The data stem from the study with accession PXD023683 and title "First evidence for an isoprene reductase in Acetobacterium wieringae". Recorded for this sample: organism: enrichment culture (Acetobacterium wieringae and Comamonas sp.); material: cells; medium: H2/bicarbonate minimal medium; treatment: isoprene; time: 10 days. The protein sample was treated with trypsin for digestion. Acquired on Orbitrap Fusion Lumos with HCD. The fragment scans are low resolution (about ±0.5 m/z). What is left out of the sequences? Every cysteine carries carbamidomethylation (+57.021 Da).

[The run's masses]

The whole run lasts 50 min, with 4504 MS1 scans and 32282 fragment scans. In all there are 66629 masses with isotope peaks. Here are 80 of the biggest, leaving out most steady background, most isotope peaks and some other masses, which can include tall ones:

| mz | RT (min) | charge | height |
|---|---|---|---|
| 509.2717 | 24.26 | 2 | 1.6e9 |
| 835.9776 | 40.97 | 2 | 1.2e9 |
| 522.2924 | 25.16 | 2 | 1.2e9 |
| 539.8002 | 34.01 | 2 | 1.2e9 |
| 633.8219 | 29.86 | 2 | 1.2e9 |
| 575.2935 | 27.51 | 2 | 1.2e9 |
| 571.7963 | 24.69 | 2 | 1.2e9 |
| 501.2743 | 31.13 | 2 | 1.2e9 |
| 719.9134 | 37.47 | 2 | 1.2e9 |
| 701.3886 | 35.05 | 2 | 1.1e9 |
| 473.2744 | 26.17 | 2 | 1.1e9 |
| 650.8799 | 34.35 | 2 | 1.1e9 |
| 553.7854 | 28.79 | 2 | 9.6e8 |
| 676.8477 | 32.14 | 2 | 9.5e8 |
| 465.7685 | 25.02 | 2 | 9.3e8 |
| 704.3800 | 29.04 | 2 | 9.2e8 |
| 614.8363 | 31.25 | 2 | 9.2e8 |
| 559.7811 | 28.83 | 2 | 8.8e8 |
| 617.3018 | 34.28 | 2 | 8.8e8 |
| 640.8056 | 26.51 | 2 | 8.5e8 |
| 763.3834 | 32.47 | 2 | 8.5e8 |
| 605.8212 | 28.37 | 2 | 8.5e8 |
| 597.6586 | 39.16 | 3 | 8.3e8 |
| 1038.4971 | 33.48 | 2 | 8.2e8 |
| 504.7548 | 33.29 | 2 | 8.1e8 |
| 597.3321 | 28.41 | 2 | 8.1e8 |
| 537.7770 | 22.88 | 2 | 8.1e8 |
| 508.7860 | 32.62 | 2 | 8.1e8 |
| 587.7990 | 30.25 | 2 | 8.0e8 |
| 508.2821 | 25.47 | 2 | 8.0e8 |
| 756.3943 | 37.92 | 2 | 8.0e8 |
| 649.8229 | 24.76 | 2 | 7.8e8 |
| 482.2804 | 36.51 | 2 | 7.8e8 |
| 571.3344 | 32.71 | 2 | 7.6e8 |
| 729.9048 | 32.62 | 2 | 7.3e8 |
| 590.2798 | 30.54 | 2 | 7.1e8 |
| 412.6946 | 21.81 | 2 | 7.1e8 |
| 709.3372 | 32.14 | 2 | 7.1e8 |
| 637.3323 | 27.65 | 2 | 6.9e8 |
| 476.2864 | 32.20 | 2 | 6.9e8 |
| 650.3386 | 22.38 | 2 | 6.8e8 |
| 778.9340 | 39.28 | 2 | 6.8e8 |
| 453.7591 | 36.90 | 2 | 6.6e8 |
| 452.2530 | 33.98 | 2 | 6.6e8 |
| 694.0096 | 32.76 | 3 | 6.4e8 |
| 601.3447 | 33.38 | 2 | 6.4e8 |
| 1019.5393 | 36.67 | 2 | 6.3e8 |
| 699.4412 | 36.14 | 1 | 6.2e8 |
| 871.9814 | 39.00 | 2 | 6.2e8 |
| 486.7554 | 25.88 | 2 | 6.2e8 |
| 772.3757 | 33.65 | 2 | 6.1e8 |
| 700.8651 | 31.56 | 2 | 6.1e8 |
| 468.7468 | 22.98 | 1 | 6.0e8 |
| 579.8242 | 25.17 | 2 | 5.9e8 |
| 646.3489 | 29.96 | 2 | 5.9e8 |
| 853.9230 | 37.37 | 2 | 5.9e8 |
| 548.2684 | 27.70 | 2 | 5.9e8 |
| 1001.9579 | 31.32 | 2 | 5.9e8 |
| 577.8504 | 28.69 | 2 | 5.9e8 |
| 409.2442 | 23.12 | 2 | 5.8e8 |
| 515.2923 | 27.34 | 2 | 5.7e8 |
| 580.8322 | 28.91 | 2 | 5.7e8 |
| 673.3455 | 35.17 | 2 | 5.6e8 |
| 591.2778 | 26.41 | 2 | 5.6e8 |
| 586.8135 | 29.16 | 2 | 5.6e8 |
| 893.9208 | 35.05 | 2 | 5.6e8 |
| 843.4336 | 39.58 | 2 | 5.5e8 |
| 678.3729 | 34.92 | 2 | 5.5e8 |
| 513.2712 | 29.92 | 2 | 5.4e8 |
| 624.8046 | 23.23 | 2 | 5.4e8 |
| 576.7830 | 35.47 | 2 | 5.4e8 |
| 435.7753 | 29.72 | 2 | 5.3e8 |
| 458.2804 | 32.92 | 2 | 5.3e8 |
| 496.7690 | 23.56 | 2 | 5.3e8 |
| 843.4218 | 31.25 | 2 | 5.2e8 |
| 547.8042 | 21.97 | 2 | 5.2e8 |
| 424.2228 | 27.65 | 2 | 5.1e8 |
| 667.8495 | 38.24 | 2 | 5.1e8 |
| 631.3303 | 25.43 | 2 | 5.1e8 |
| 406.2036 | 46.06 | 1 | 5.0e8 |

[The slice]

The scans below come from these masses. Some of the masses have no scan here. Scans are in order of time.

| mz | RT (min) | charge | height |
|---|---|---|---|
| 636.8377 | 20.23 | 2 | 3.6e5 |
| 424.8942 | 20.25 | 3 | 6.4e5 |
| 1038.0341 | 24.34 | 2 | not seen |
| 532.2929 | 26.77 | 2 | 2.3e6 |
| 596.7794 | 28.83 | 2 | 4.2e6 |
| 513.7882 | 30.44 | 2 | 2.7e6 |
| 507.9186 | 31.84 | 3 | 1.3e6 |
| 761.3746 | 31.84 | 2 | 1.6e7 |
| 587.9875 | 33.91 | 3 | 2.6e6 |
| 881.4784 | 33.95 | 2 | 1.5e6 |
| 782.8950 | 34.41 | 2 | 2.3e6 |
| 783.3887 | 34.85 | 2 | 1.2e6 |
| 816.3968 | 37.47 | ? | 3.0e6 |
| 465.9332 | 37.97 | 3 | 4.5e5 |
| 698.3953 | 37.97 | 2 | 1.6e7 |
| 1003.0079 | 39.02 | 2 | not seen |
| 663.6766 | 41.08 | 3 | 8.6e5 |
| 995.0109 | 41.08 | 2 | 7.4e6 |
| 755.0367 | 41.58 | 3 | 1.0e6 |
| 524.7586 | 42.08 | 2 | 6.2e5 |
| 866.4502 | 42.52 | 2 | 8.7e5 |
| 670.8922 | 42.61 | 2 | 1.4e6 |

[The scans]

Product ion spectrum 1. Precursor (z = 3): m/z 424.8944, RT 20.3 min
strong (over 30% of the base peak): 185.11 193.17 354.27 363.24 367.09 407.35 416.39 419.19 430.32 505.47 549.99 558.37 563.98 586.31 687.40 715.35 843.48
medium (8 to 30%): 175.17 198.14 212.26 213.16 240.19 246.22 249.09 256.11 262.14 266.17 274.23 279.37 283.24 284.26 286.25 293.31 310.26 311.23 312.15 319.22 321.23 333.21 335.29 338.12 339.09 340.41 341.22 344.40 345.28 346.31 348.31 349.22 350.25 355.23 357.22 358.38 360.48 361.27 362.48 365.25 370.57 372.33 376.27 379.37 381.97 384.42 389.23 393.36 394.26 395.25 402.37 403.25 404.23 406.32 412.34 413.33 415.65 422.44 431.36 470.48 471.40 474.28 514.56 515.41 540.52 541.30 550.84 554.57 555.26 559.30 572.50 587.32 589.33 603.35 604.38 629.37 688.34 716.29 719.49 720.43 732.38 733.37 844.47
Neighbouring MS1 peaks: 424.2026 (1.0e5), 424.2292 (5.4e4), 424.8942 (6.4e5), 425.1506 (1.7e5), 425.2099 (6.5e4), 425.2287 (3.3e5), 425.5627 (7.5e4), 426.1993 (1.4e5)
Marked peaks: 246.22 -> y2, 333.21 -> y3, 430.32 -> y4, 558.37 -> y5, 687.40 -> y6, 344.40 -> y6++, 286.25 -> b2, 586.31 -> b4, 715.35 -> b5, 843.48 -> b6, 422.44 -> b6++, 563.98 -> b9++, 395.25 -> a3, 419.19 -> precursor-H2O+++, 431.36 -> y4 iso1, 559.30 -> y5 iso1, 587.32 -> b4 iso1, 688.34 -> y6 iso1, 716.29 -> b5 iso1, 844.47 -> b6 iso1
Proposed peptide: REHYEKPSVK (confidence 99%)

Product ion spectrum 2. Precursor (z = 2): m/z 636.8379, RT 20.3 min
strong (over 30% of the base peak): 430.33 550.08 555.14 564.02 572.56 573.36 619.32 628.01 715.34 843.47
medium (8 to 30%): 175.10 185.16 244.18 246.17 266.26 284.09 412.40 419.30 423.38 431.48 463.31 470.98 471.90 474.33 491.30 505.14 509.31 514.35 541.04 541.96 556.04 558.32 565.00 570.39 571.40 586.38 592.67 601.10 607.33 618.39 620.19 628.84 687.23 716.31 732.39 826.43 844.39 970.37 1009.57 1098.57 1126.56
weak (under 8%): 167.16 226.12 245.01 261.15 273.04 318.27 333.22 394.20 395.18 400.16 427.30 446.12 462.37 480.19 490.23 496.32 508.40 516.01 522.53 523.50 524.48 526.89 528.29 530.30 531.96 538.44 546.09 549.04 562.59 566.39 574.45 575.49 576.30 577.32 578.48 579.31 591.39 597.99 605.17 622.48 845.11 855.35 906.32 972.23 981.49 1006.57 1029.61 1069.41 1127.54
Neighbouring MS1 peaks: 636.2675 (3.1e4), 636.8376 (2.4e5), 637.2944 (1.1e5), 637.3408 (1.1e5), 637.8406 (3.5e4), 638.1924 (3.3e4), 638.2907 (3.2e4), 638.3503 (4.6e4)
Same neutral mass as scan 1, at another charge and at about the same time. Shared peaks include that scan's b4, b5, b6, b9++, y2, y3 and y4.
Marked peaks: 246.17 -> y2, 333.22 -> y3, 430.33 -> y4, 423.38 -> b3, 586.38 -> b4, 715.34 -> b5, 843.47 -> b6, 470.98 -> b7++, 514.35 -> b8++, 1126.56 -> b9, 564.02 -> b9++, 1098.57 -> y9-H2O, 550.08 -> y9-H2O++, 826.43 -> b6-NH3, 1009.57 -> b8-H2O, 395.18 -> a3, 558.32 -> y5 or a4, 628.01 -> precursor-H2O++, 431.48 -> y4 iso1, 716.31 -> b5 iso1, 844.39 -> b6 iso1, 1127.54 -> b9 iso1
Proposed peptide: REHYEKPSVK (confidence 98%)

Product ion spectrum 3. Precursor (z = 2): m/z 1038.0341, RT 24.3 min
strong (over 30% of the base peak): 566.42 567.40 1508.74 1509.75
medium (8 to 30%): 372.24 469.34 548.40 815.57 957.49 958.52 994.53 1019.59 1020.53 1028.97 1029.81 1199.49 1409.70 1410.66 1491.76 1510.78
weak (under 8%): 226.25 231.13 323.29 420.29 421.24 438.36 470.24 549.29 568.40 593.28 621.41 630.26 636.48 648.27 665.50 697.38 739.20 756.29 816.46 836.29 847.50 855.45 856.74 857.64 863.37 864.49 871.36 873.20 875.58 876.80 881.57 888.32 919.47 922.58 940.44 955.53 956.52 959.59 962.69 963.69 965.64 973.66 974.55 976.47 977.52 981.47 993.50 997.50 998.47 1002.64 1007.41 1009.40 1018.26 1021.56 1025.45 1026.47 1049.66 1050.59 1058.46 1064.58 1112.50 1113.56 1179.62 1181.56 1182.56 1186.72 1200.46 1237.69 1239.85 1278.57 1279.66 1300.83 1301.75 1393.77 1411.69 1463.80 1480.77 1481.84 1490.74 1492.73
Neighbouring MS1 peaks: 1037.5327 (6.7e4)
Marked peaks: 372.24 -> y3, 469.34 -> y4, 566.42 -> y5, 665.50 -> y6, 875.58 -> y8, 962.69 -> y9, 1049.66 -> y10, 1186.72 -> y11, 1300.83 -> y12, 815.57 -> y15++, 231.13 -> b2, 888.32 -> b8, 1025.45 -> b9, 1112.50 -> b10, 1199.49 -> b11, 1409.70 -> b13, 1508.74 -> b14, 548.40 -> y5-H2O, 756.29 -> b7-H2O, 871.36 -> b8-NH3, 1007.41 -> b9-H2O, 1181.56 -> b11-H2O, 1278.57 -> b12-H2O, 1490.74 -> b14-H2O, 1491.76 -> b14-NH3, 997.50 -> a9, 1480.77 -> a14, 470.24 -> y4 iso1, 567.40 -> y5 iso1, 963.69 -> y9 iso1, 1026.47 -> b9 iso1, 1050.59 -> y10 iso1, 1113.56 -> b10 iso1, 1200.46 -> b11 iso1, 1410.66 -> b13 iso1, 1492.73 -> b14-NH3 iso1, 1509.75 -> b14 iso1
Proposed peptide: TEVDSNQNHSSPIVPPPKK as its M+1 isotope (confidence 99%)

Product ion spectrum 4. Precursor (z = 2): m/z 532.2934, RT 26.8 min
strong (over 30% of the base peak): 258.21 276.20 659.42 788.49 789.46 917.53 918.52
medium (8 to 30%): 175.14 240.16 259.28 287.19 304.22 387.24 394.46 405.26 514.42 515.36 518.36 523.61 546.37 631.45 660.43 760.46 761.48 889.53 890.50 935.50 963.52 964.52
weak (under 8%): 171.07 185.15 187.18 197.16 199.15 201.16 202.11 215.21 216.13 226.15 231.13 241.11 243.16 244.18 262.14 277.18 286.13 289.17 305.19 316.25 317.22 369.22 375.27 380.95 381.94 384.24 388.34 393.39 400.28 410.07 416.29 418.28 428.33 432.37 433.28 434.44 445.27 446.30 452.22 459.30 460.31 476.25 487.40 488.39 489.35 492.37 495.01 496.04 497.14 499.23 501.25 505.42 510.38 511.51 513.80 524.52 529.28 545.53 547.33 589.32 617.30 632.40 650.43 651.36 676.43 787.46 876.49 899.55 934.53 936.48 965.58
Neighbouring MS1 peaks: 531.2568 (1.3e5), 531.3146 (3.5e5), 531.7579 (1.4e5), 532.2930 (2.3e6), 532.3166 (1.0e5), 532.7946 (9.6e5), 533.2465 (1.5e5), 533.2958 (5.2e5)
Marked peaks: 518.36 -> y4, 631.45 -> y5, 760.46 -> y6, 304.22 -> b2, 433.28 -> b3, 546.37 -> b4, 659.42 -> b5, 788.49 -> b6, 917.53 -> b7, 258.21 -> y2-H2O, 387.24 -> y3-H2O, 286.13 -> b2-H2O, 287.19 -> b2-NH3, 416.29 -> b3-NH3, 889.53 -> a7, 276.20 -> y2 or a2, 405.26 -> y3 or a3, 523.61 -> precursor-H2O++, 388.34 -> y3-H2O iso1, 547.33 -> b4 iso1, 632.40 -> y5 iso1, 660.43 -> b5 iso1, 761.48 -> y6 iso1, 789.46 -> b6 iso1, 918.52 -> b7 iso1
Proposed peptide: FREIIEEK (confidence 98%)

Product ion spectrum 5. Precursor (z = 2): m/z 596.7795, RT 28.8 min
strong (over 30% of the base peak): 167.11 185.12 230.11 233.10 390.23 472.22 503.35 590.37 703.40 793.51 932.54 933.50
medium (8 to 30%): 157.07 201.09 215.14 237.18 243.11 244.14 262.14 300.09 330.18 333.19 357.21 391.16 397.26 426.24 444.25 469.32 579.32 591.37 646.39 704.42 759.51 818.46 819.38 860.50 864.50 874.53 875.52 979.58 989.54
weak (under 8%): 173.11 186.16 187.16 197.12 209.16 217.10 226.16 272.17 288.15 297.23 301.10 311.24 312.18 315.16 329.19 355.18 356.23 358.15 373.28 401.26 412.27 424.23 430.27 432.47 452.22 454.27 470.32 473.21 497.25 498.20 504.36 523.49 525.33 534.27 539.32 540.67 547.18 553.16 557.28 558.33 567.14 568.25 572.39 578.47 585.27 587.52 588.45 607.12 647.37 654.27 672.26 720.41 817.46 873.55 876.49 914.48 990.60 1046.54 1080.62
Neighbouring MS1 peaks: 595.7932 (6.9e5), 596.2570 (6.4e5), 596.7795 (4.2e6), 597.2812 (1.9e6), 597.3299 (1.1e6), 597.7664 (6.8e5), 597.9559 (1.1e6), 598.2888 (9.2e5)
Marked peaks: 262.14 -> y2, 333.19 -> y3, 390.23 -> y4, 503.35 -> y5, 590.37 -> y6, 703.40 -> y7, 818.46 -> y8, 875.52 -> y9, 932.54 -> y10, 860.50 -> b9, 315.16 -> y3-H2O, 373.28 -> y4-NH3, 572.39 -> y6-H2O, 243.11 -> b2-H2O, 300.09 -> b3-H2O, 357.21 -> b4-H2O, 472.22 -> b5-H2O, 585.27 -> b6-H2O, 672.26 -> b7-H2O, 233.10 -> a2, 391.16 -> y4 iso1, 504.36 -> y5 iso1, 591.37 -> y6 iso1, 704.42 -> y7 iso1, 819.38 -> y8 iso1, 876.49 -> y9 iso1, 933.50 -> y10 iso1
Proposed peptide: EMGGDISIGADK (confidence 99%)

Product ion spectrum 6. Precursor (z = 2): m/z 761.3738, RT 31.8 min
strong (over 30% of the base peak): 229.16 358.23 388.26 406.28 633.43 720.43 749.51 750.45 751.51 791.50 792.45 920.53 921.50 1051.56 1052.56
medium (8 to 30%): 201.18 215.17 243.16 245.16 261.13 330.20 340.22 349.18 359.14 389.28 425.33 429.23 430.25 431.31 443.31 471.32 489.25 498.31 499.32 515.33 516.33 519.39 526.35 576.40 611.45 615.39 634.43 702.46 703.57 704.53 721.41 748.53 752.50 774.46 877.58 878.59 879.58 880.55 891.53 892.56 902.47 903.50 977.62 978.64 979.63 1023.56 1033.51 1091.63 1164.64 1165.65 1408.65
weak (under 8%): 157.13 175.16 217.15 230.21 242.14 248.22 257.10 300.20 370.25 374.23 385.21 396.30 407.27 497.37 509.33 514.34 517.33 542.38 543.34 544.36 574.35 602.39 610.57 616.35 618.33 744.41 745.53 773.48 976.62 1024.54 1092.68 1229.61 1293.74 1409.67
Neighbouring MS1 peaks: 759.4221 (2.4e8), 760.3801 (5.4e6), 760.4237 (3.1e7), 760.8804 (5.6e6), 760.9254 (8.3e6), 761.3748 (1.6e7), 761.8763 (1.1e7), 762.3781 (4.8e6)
Marked peaks: 248.22 -> y2, 349.18 -> y3, 406.28 -> y4, 519.39 -> y5, 576.40 -> y6, 633.43 -> y7, 720.43 -> y8, 791.50 -> y9, 396.30 -> y9++, 920.53 -> y10, 1051.56 -> y11, 526.35 -> y11++, 1164.64 -> y12, 1293.74 -> y13, 1408.65 -> y14, 229.16 -> b2, 358.23 -> b3, 471.32 -> b4, 602.39 -> b5, 388.26 -> y4-H2O, 615.39 -> y7-H2O, 702.46 -> y8-H2O, 773.48 -> y9-H2O, 902.47 -> y10-H2O, 1033.51 -> y11-H2O, 340.22 -> b3-H2O, 201.18 -> a2, 330.20 -> a3, 443.31 -> a4, 574.35 -> a5, 774.46 -> y9-NH3 or a7, 359.14 -> b3 iso1, 407.27 -> y4 iso1, 634.43 -> y7 iso1, 721.41 -> y8 iso1, 792.45 -> y9 iso1, 921.50 -> y10 iso1, 1052.56 -> y11 iso1, 1165.65 -> y12 iso1, 1409.67 -> y14 iso1
Proposed peptide: LDELMEASGGIGTTK (confidence 99%)

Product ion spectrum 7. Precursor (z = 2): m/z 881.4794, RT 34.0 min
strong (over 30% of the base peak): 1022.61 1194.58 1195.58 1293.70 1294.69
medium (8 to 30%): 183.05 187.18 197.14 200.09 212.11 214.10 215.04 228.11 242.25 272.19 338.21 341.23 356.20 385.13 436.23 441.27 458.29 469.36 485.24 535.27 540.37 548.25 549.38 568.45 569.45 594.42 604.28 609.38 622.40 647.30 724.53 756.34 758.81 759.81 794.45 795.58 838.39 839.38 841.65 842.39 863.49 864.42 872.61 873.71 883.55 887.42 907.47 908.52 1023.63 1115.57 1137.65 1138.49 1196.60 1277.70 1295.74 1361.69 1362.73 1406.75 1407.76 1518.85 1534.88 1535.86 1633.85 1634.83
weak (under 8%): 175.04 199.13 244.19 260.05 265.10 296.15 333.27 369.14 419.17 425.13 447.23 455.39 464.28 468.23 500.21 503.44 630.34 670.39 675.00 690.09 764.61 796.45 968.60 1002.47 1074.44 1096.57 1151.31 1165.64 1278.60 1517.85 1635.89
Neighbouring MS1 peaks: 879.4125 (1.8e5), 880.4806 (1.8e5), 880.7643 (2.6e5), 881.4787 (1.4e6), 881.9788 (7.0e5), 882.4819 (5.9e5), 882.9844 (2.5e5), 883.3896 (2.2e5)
Marked peaks: 175.04 -> y1, 333.27 -> y3, 447.23 -> y4, 548.25 -> y5, 647.30 -> y6, 794.45 -> y7, 907.47 -> y8, 1022.61 -> y9, 1137.65 -> y10, 1194.58 -> y11, 1293.70 -> y12, 1406.75 -> y13, 1534.88 -> y14, 1633.85 -> y15, 228.11 -> b2, 356.20 -> b3, 469.36 -> b4, 568.45 -> b5, 968.60 -> b9, 1115.57 -> b10, 214.10 -> y2-H2O, 630.34 -> y6-NH3, 1517.85 -> y14-NH3, 338.21 -> b3-H2O, 838.39 -> b8-NH3, 441.27 -> a4, 540.37 -> a5, 872.61 -> precursor-H2O++, 549.38 -> y5 iso1, 795.58 -> y7 iso1, 908.52 -> y8 iso1, 1023.63 -> y9 iso1, 1138.49 -> y10 iso1, 1195.58 -> y11 iso1, 1294.69 -> y12 iso1, 1407.76 -> y13 iso1, 1634.83 -> y15 iso1
Proposed peptide: KVQLVGDDIFVTNTGR (confidence 99%)

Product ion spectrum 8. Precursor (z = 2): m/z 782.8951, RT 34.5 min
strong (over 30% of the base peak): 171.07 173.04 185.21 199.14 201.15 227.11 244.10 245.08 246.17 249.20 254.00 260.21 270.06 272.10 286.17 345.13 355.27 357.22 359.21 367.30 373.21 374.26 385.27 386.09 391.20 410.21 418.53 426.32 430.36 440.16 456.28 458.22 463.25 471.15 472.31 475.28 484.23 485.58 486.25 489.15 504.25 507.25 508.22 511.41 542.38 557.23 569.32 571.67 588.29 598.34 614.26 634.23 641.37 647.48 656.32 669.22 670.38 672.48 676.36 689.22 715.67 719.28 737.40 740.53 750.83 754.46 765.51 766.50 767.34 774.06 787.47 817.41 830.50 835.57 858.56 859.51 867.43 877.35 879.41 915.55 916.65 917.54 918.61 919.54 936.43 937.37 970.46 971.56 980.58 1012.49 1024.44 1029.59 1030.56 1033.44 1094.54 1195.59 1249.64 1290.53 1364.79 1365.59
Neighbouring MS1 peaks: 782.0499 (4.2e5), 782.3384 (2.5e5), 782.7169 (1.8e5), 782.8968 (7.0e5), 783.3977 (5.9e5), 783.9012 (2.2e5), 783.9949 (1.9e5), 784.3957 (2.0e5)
Marked peaks: 246.17 -> y2, 359.21 -> y3, 430.36 -> y4, 672.48 -> y6, 787.47 -> y7, 858.56 -> y8, 915.55 -> y9, 1029.59 -> y10, 1249.64 -> y12, 1364.79 -> y13, 201.15 -> b2, 373.21 -> b4, 774.06 -> precursor-H2O++, 859.51 -> y8 iso1, 916.65 -> y9 iso1, 1030.56 -> y10 iso1, 1365.59 -> y13 iso1
Proposed peptide: VTDGYNGADLEAIVK (confidence 99%)

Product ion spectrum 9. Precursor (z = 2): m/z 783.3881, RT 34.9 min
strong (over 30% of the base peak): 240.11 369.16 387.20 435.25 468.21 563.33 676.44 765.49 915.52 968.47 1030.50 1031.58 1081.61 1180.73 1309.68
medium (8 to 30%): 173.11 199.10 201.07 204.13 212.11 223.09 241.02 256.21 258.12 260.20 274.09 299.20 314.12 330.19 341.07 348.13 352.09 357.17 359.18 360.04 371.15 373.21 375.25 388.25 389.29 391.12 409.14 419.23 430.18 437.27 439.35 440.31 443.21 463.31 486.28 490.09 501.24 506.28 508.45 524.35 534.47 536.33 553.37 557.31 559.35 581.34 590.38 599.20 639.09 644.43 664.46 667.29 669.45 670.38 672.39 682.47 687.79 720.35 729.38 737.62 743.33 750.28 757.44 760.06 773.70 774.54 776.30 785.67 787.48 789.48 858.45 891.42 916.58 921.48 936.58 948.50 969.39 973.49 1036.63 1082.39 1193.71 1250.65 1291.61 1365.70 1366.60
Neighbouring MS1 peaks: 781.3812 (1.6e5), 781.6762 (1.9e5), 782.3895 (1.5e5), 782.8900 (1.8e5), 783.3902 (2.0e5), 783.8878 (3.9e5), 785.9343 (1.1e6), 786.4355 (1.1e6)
Relative to scan 8, the neutral mass is about 0.99 Da heavier. Recurring here: scan 8's b2, b4, y3, y6, y7, y8 and y9.
Marked peaks: 359.18 -> y3, 559.35 -> y5, 672.39 -> y6, 787.48 -> y7, 858.45 -> y8, 915.52 -> y9, 1030.50 -> y10, 1193.71 -> y11, 1250.65 -> y12, 1365.70 -> y13, 201.07 -> b2, 373.21 -> b4, 536.33 -> b5, 173.11 -> a2, 430.18 -> y4 or y8++, 774.54 -> precursor-H2O++, 916.58 -> y9 iso1, 1031.58 -> y10 iso1, 1366.60 -> y13 iso1
Proposed peptide: VTDGYN[+0.9840]GADLEAIVK (confidence 90%)

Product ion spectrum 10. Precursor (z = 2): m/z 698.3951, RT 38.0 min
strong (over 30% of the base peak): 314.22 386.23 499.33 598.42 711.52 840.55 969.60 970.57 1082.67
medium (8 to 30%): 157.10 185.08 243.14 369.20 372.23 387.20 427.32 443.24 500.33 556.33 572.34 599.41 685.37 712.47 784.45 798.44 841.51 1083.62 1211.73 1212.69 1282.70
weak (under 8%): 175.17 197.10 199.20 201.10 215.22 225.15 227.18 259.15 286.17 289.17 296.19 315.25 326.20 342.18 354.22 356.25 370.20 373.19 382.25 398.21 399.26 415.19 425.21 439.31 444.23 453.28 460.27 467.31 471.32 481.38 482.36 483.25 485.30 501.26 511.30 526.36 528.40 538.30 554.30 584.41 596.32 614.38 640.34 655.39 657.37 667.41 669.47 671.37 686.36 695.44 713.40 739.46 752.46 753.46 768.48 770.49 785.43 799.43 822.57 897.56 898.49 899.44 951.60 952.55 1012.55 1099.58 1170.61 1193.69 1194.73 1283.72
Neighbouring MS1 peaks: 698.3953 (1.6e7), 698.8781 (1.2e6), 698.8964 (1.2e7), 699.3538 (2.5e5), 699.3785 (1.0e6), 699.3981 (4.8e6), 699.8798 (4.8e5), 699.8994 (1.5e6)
Marked peaks: 175.17 -> y1, 289.17 -> y3, 386.23 -> y4, 499.33 -> y5, 598.42 -> y6, 711.52 -> y7, 356.25 -> y7++, 840.55 -> y8, 969.60 -> y9, 485.30 -> y9++, 1082.67 -> y10, 1211.73 -> y11, 1282.70 -> y12, 185.08 -> b2, 314.22 -> b3, 427.32 -> b4, 556.33 -> b5, 685.37 -> b6, 798.44 -> b7, 897.56 -> b8, 215.22 -> y2-NH3, 369.20 -> y4-NH3, 481.38 -> y5-H2O, 822.57 -> y8-H2O, 951.60 -> y9-H2O, 296.19 -> b3-H2O, 538.30 -> b5-H2O, 667.41 -> b6-H2O, 286.17 -> a3, 399.26 -> a4, 528.40 -> a5, 657.37 -> a6, 770.49 -> a7, 157.10 -> a2 or y1-H2O, 370.20 -> y4-NH3 iso1, 387.20 -> y4 iso1, 500.33 -> y5 iso1, 599.41 -> y6 iso1, 686.36 -> b6 iso1, 712.47 -> y7 iso1, 799.43 -> b7 iso1, 841.51 -> y8 iso1, 898.49 -> b8 iso1, 970.57 -> y9 iso1, 1083.62 -> y10 iso1, 1212.69 -> y11 iso1, 1283.72 -> y12 iso1
Proposed peptide: IAELEELVIPGGR (confidence 99%)

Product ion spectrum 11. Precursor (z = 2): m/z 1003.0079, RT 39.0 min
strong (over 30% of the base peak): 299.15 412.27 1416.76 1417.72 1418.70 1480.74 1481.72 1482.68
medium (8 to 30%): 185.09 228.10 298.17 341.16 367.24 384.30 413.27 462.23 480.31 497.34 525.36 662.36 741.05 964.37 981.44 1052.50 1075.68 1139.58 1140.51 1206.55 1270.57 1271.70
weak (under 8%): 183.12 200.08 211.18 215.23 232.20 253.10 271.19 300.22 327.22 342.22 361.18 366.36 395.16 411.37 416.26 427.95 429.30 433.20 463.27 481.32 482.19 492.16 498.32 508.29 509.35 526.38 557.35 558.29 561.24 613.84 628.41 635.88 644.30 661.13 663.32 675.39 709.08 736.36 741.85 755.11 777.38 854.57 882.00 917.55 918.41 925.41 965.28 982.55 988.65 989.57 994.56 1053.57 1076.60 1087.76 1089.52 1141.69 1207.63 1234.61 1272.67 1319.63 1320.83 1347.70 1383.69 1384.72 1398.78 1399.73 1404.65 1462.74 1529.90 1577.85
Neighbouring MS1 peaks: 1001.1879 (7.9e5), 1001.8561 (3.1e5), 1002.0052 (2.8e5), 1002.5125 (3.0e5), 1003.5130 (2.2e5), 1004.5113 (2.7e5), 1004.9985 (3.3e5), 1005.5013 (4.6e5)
Marked peaks: 232.20 -> y2, 361.18 -> y3, 462.23 -> y4, 662.36 -> y6, 777.38 -> y7, 981.44 -> y9, 1052.50 -> y10, 1139.58 -> y11, 1270.57 -> y12, 635.88 -> y12++, 1383.69 -> y13, 1480.74 -> y14, 741.05 -> y14++, 854.57 -> y16++, 185.09 -> b2, 298.17 -> b3, 412.27 -> b4, 525.36 -> b5, 215.23 -> y2-NH3, 644.30 -> y6-H2O, 964.37 -> y9-NH3, 1462.74 -> y14-H2O, 395.16 -> b4-NH3, 508.29 -> b5-NH3, 384.30 -> a4, 497.34 -> a5, 1416.76 -> a14, 413.27 -> b4 iso1, 663.32 -> y6 iso1, 965.28 -> y9-NH3 iso1, 982.55 -> y9 iso1, 1053.57 -> y10 iso1, 1140.51 -> y11 iso1, 1271.70 -> y12 iso1, 1384.72 -> y13 iso1, 1481.72 -> y14 iso1
Proposed peptide: IALNIPIMSAGM[+15.9949]DTVTEGR (confidence 99%)

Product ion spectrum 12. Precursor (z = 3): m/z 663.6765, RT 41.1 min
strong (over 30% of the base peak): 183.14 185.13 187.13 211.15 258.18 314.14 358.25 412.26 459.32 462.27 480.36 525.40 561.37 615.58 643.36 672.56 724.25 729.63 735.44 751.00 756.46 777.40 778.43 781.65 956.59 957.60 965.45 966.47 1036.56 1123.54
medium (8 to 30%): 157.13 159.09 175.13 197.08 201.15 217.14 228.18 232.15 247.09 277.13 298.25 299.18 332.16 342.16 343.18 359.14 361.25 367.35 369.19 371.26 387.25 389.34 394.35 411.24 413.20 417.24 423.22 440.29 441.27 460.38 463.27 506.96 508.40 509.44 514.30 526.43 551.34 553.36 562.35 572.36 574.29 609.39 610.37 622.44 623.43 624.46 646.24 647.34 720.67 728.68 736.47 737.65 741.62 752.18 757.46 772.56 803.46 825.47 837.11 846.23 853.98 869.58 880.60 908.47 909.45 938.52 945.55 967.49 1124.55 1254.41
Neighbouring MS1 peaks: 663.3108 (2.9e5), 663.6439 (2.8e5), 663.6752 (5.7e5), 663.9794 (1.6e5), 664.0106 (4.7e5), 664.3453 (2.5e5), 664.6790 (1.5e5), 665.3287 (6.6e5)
Against scan 11, the neutral mass is about 15.99 Da lighter. Shared peaks include scan 11's b2, b3, b4, b5, y2, y3, y4 and y7. Moved by the same mass: scan 11's y9 to 965.45, y10 to 1036.56, y11 to 1123.54.
Marked peaks: 175.13 -> y1, 232.15 -> y2, 361.25 -> y3, 462.27 -> y4, 561.37 -> y5, 777.40 -> y7, 389.34 -> y7++, 908.47 -> y8, 965.45 -> y9, 1036.56 -> y10, 1123.54 -> y11, 938.52 -> y18++, 185.13 -> b2, 298.25 -> b3, 412.26 -> b4, 525.40 -> b5, 622.44 -> b6, 735.44 -> b7, 157.13 -> a2 or y1-H2O, 413.20 -> b4 iso1, 463.27 -> y4 iso1, 526.43 -> b5 iso1, 736.47 -> b7 iso1, 778.43 -> y7 iso1, 909.45 -> y8 iso1, 966.47 -> y9 iso1, 1124.55 -> y11 iso1
Proposed peptide: IALNIPIMSAGMDTVTEGR (confidence 99%)

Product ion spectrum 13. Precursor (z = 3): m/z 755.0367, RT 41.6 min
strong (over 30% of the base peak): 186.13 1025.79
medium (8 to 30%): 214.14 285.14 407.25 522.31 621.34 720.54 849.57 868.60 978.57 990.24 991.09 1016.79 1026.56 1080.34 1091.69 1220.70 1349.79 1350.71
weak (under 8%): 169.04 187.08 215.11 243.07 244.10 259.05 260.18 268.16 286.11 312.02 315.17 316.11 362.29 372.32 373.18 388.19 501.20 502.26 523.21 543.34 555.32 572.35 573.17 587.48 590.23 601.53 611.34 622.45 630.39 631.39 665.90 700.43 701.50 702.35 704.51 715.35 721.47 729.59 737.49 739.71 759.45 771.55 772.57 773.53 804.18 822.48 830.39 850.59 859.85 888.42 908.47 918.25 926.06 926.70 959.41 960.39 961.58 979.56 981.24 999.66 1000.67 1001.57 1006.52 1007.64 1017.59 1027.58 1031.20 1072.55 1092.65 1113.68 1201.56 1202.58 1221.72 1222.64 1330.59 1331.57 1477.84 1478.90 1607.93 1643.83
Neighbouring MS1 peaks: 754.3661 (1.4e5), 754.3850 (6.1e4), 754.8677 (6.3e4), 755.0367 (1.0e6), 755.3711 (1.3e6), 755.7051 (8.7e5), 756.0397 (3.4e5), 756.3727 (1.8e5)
Marked peaks: 260.18 -> y2, 407.25 -> y3, 522.31 -> y4, 621.34 -> y5, 720.54 -> y6, 849.57 -> y7, 978.57 -> y8, 1091.69 -> y9, 1220.70 -> y10, 1349.79 -> y11, 1477.84 -> y12, 804.18 -> y13++, 868.60 -> y14++, 926.06 -> y15++, 990.24 -> y17++, 1025.79 -> y18++, 214.14 -> b2, 285.14 -> b3, 772.57 -> b14++, 1016.79 -> y18-H2O++, 268.16 -> b3-NH3, 186.13 -> a2, 523.21 -> y4 iso1, 721.47 -> y6 iso1, 850.59 -> y7 iso1, 979.56 -> y8 iso1, 1092.65 -> y9 iso1, 1221.72 -> y10 iso1, 1350.71 -> y11 iso1, 1478.90 -> y12 iso1
Proposed peptide: NVAGADEEKEELEEVVDFLK (confidence 99%)

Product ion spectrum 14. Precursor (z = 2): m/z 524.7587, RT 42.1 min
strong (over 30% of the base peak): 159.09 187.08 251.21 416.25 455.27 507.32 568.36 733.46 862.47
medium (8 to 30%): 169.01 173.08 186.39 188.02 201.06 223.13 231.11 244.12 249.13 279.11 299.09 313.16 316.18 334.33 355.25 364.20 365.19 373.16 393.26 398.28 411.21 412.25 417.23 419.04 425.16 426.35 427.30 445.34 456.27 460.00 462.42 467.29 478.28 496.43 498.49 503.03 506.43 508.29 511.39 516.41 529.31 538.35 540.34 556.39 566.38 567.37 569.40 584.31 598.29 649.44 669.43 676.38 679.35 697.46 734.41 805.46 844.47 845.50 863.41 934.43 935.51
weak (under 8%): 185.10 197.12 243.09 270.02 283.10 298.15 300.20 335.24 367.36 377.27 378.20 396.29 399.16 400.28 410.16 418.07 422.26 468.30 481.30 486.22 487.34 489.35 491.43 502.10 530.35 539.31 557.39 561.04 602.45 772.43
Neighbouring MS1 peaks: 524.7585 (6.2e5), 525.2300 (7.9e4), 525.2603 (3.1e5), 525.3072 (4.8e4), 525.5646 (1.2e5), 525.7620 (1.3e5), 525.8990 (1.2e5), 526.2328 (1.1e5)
Marked peaks: 279.11 -> y2, 416.25 -> y3, 529.31 -> y4, 676.38 -> y5, 733.46 -> y6, 367.36 -> y6++, 862.47 -> y7, 467.29 -> y8++, 187.08 -> b2, 316.18 -> b3, 373.16 -> b4, 398.28 -> y3-H2O, 844.47 -> y7-H2O, 169.01 -> b2-H2O, 298.15 -> b3-H2O, 159.09 -> a2, 399.16 -> y3-H2O iso1, 417.23 -> y3 iso1, 530.35 -> y4 iso1, 734.41 -> y6 iso1, 863.41 -> y7 iso1
Proposed peptide: DAEGFIHLF (confidence 99%)

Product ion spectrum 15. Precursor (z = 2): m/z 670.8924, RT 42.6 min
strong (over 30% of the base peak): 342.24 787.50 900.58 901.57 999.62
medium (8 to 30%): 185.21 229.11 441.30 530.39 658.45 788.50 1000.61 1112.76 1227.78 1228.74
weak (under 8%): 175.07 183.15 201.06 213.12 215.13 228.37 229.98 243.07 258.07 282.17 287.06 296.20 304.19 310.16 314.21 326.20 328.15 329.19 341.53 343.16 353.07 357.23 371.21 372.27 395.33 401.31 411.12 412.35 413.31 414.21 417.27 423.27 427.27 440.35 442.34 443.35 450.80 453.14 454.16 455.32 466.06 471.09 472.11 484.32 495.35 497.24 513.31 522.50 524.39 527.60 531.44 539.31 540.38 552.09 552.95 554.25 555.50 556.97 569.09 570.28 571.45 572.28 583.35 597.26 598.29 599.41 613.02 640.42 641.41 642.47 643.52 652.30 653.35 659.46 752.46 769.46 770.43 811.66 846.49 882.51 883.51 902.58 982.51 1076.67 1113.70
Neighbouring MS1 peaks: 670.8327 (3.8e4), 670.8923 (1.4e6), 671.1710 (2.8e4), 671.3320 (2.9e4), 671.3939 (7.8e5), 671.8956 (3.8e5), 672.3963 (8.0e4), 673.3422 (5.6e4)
Marked peaks: 175.07 -> y1, 304.19 -> y2, 417.27 -> y3, 530.39 -> y4, 658.45 -> y5, 787.50 -> y6, 900.58 -> y7, 450.80 -> y7++, 999.62 -> y8, 1112.76 -> y9, 556.97 -> y9++, 1227.78 -> y10, 229.11 -> b2, 342.24 -> b3, 441.30 -> b4, 641.41 -> y5-NH3, 769.46 -> y6-H2O, 883.51 -> y7-NH3, 201.06 -> a2, 314.21 -> a3, 413.31 -> a4, 442.34 -> b4 iso1, 531.44 -> y4 iso1, 659.46 -> y5 iso1, 788.50 -> y6 iso1, 901.57 -> y7 iso1, 1000.61 -> y8 iso1, 1113.70 -> y9 iso1, 1228.74 -> y10 iso1
Proposed peptide: IDLVIEQLLER (confidence 99%)

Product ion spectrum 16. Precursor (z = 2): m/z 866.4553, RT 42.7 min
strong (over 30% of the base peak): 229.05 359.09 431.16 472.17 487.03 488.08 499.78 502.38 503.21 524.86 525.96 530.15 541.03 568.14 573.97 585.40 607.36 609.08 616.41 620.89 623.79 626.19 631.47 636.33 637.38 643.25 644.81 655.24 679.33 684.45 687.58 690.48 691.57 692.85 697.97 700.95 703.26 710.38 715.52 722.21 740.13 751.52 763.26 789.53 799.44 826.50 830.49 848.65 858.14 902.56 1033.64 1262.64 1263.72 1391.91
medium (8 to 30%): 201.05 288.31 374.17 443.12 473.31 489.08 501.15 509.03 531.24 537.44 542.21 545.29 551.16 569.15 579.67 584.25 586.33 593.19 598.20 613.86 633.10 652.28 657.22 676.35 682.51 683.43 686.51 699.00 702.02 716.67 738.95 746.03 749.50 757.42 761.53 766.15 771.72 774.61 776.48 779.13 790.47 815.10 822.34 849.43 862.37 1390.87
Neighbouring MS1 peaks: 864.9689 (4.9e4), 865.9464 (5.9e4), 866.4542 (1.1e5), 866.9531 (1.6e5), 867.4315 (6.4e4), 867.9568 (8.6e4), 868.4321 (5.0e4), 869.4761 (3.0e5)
Marked peaks: 502.38 -> y4, 690.48 -> y6, 789.53 -> y7, 902.56 -> y8, 1033.64 -> y9, 1262.64 -> y11, 1390.87 -> y12, 229.05 -> b2, 585.40 -> b5, 830.49 -> b7, 682.51 -> b6-NH3, 201.05 -> a2, 503.21 -> y4 iso1, 691.57 -> y6 iso1, 790.47 -> y7 iso1, 1263.72 -> y11 iso1
Proposed peptide: DLIQDNMIVGMEIIK (confidence 99%)

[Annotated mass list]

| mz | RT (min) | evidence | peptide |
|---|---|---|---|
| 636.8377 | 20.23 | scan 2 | REHYEKPSVK |
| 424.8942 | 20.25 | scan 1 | REHYEKPSVK |
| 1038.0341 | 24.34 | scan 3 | TEVDSNQNHSSPIVPPPKK as its M+1 isotope |
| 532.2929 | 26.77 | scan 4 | FREIIEEK |
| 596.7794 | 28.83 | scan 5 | EMGGDISIGADK |
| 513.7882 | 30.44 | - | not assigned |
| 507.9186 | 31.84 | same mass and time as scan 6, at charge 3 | LDELMEASGGIGTTK |
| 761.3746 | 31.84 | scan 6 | LDELMEASGGIGTTK |
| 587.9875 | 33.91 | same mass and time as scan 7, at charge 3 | KVQLVGDDIFVTNTGR |
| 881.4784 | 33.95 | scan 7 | KVQLVGDDIFVTNTGR |
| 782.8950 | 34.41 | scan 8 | VTDGYNGADLEAIVK |
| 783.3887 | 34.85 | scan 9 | VTDGYN[+0.9840]GADLEAIVK |
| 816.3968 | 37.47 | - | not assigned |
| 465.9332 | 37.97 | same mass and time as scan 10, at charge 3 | IAELEELVIPGGR |
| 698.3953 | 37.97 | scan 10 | IAELEELVIPGGR |
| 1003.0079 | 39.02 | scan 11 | IALNIPIMSAGM[+15.9949]DTVTEGR |
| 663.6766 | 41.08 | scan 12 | IALNIPIMSAGMDTVTEGR |
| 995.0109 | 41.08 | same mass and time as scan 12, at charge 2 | IALNIPIMSAGMDTVTEGR |
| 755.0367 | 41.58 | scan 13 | NVAGADEEKEELEEVVDFLK |
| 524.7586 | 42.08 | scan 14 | DAEGFIHLF |
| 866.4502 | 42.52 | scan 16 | DLIQDNMIVGMEIIK |
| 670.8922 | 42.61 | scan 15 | IDLVIEQLLER |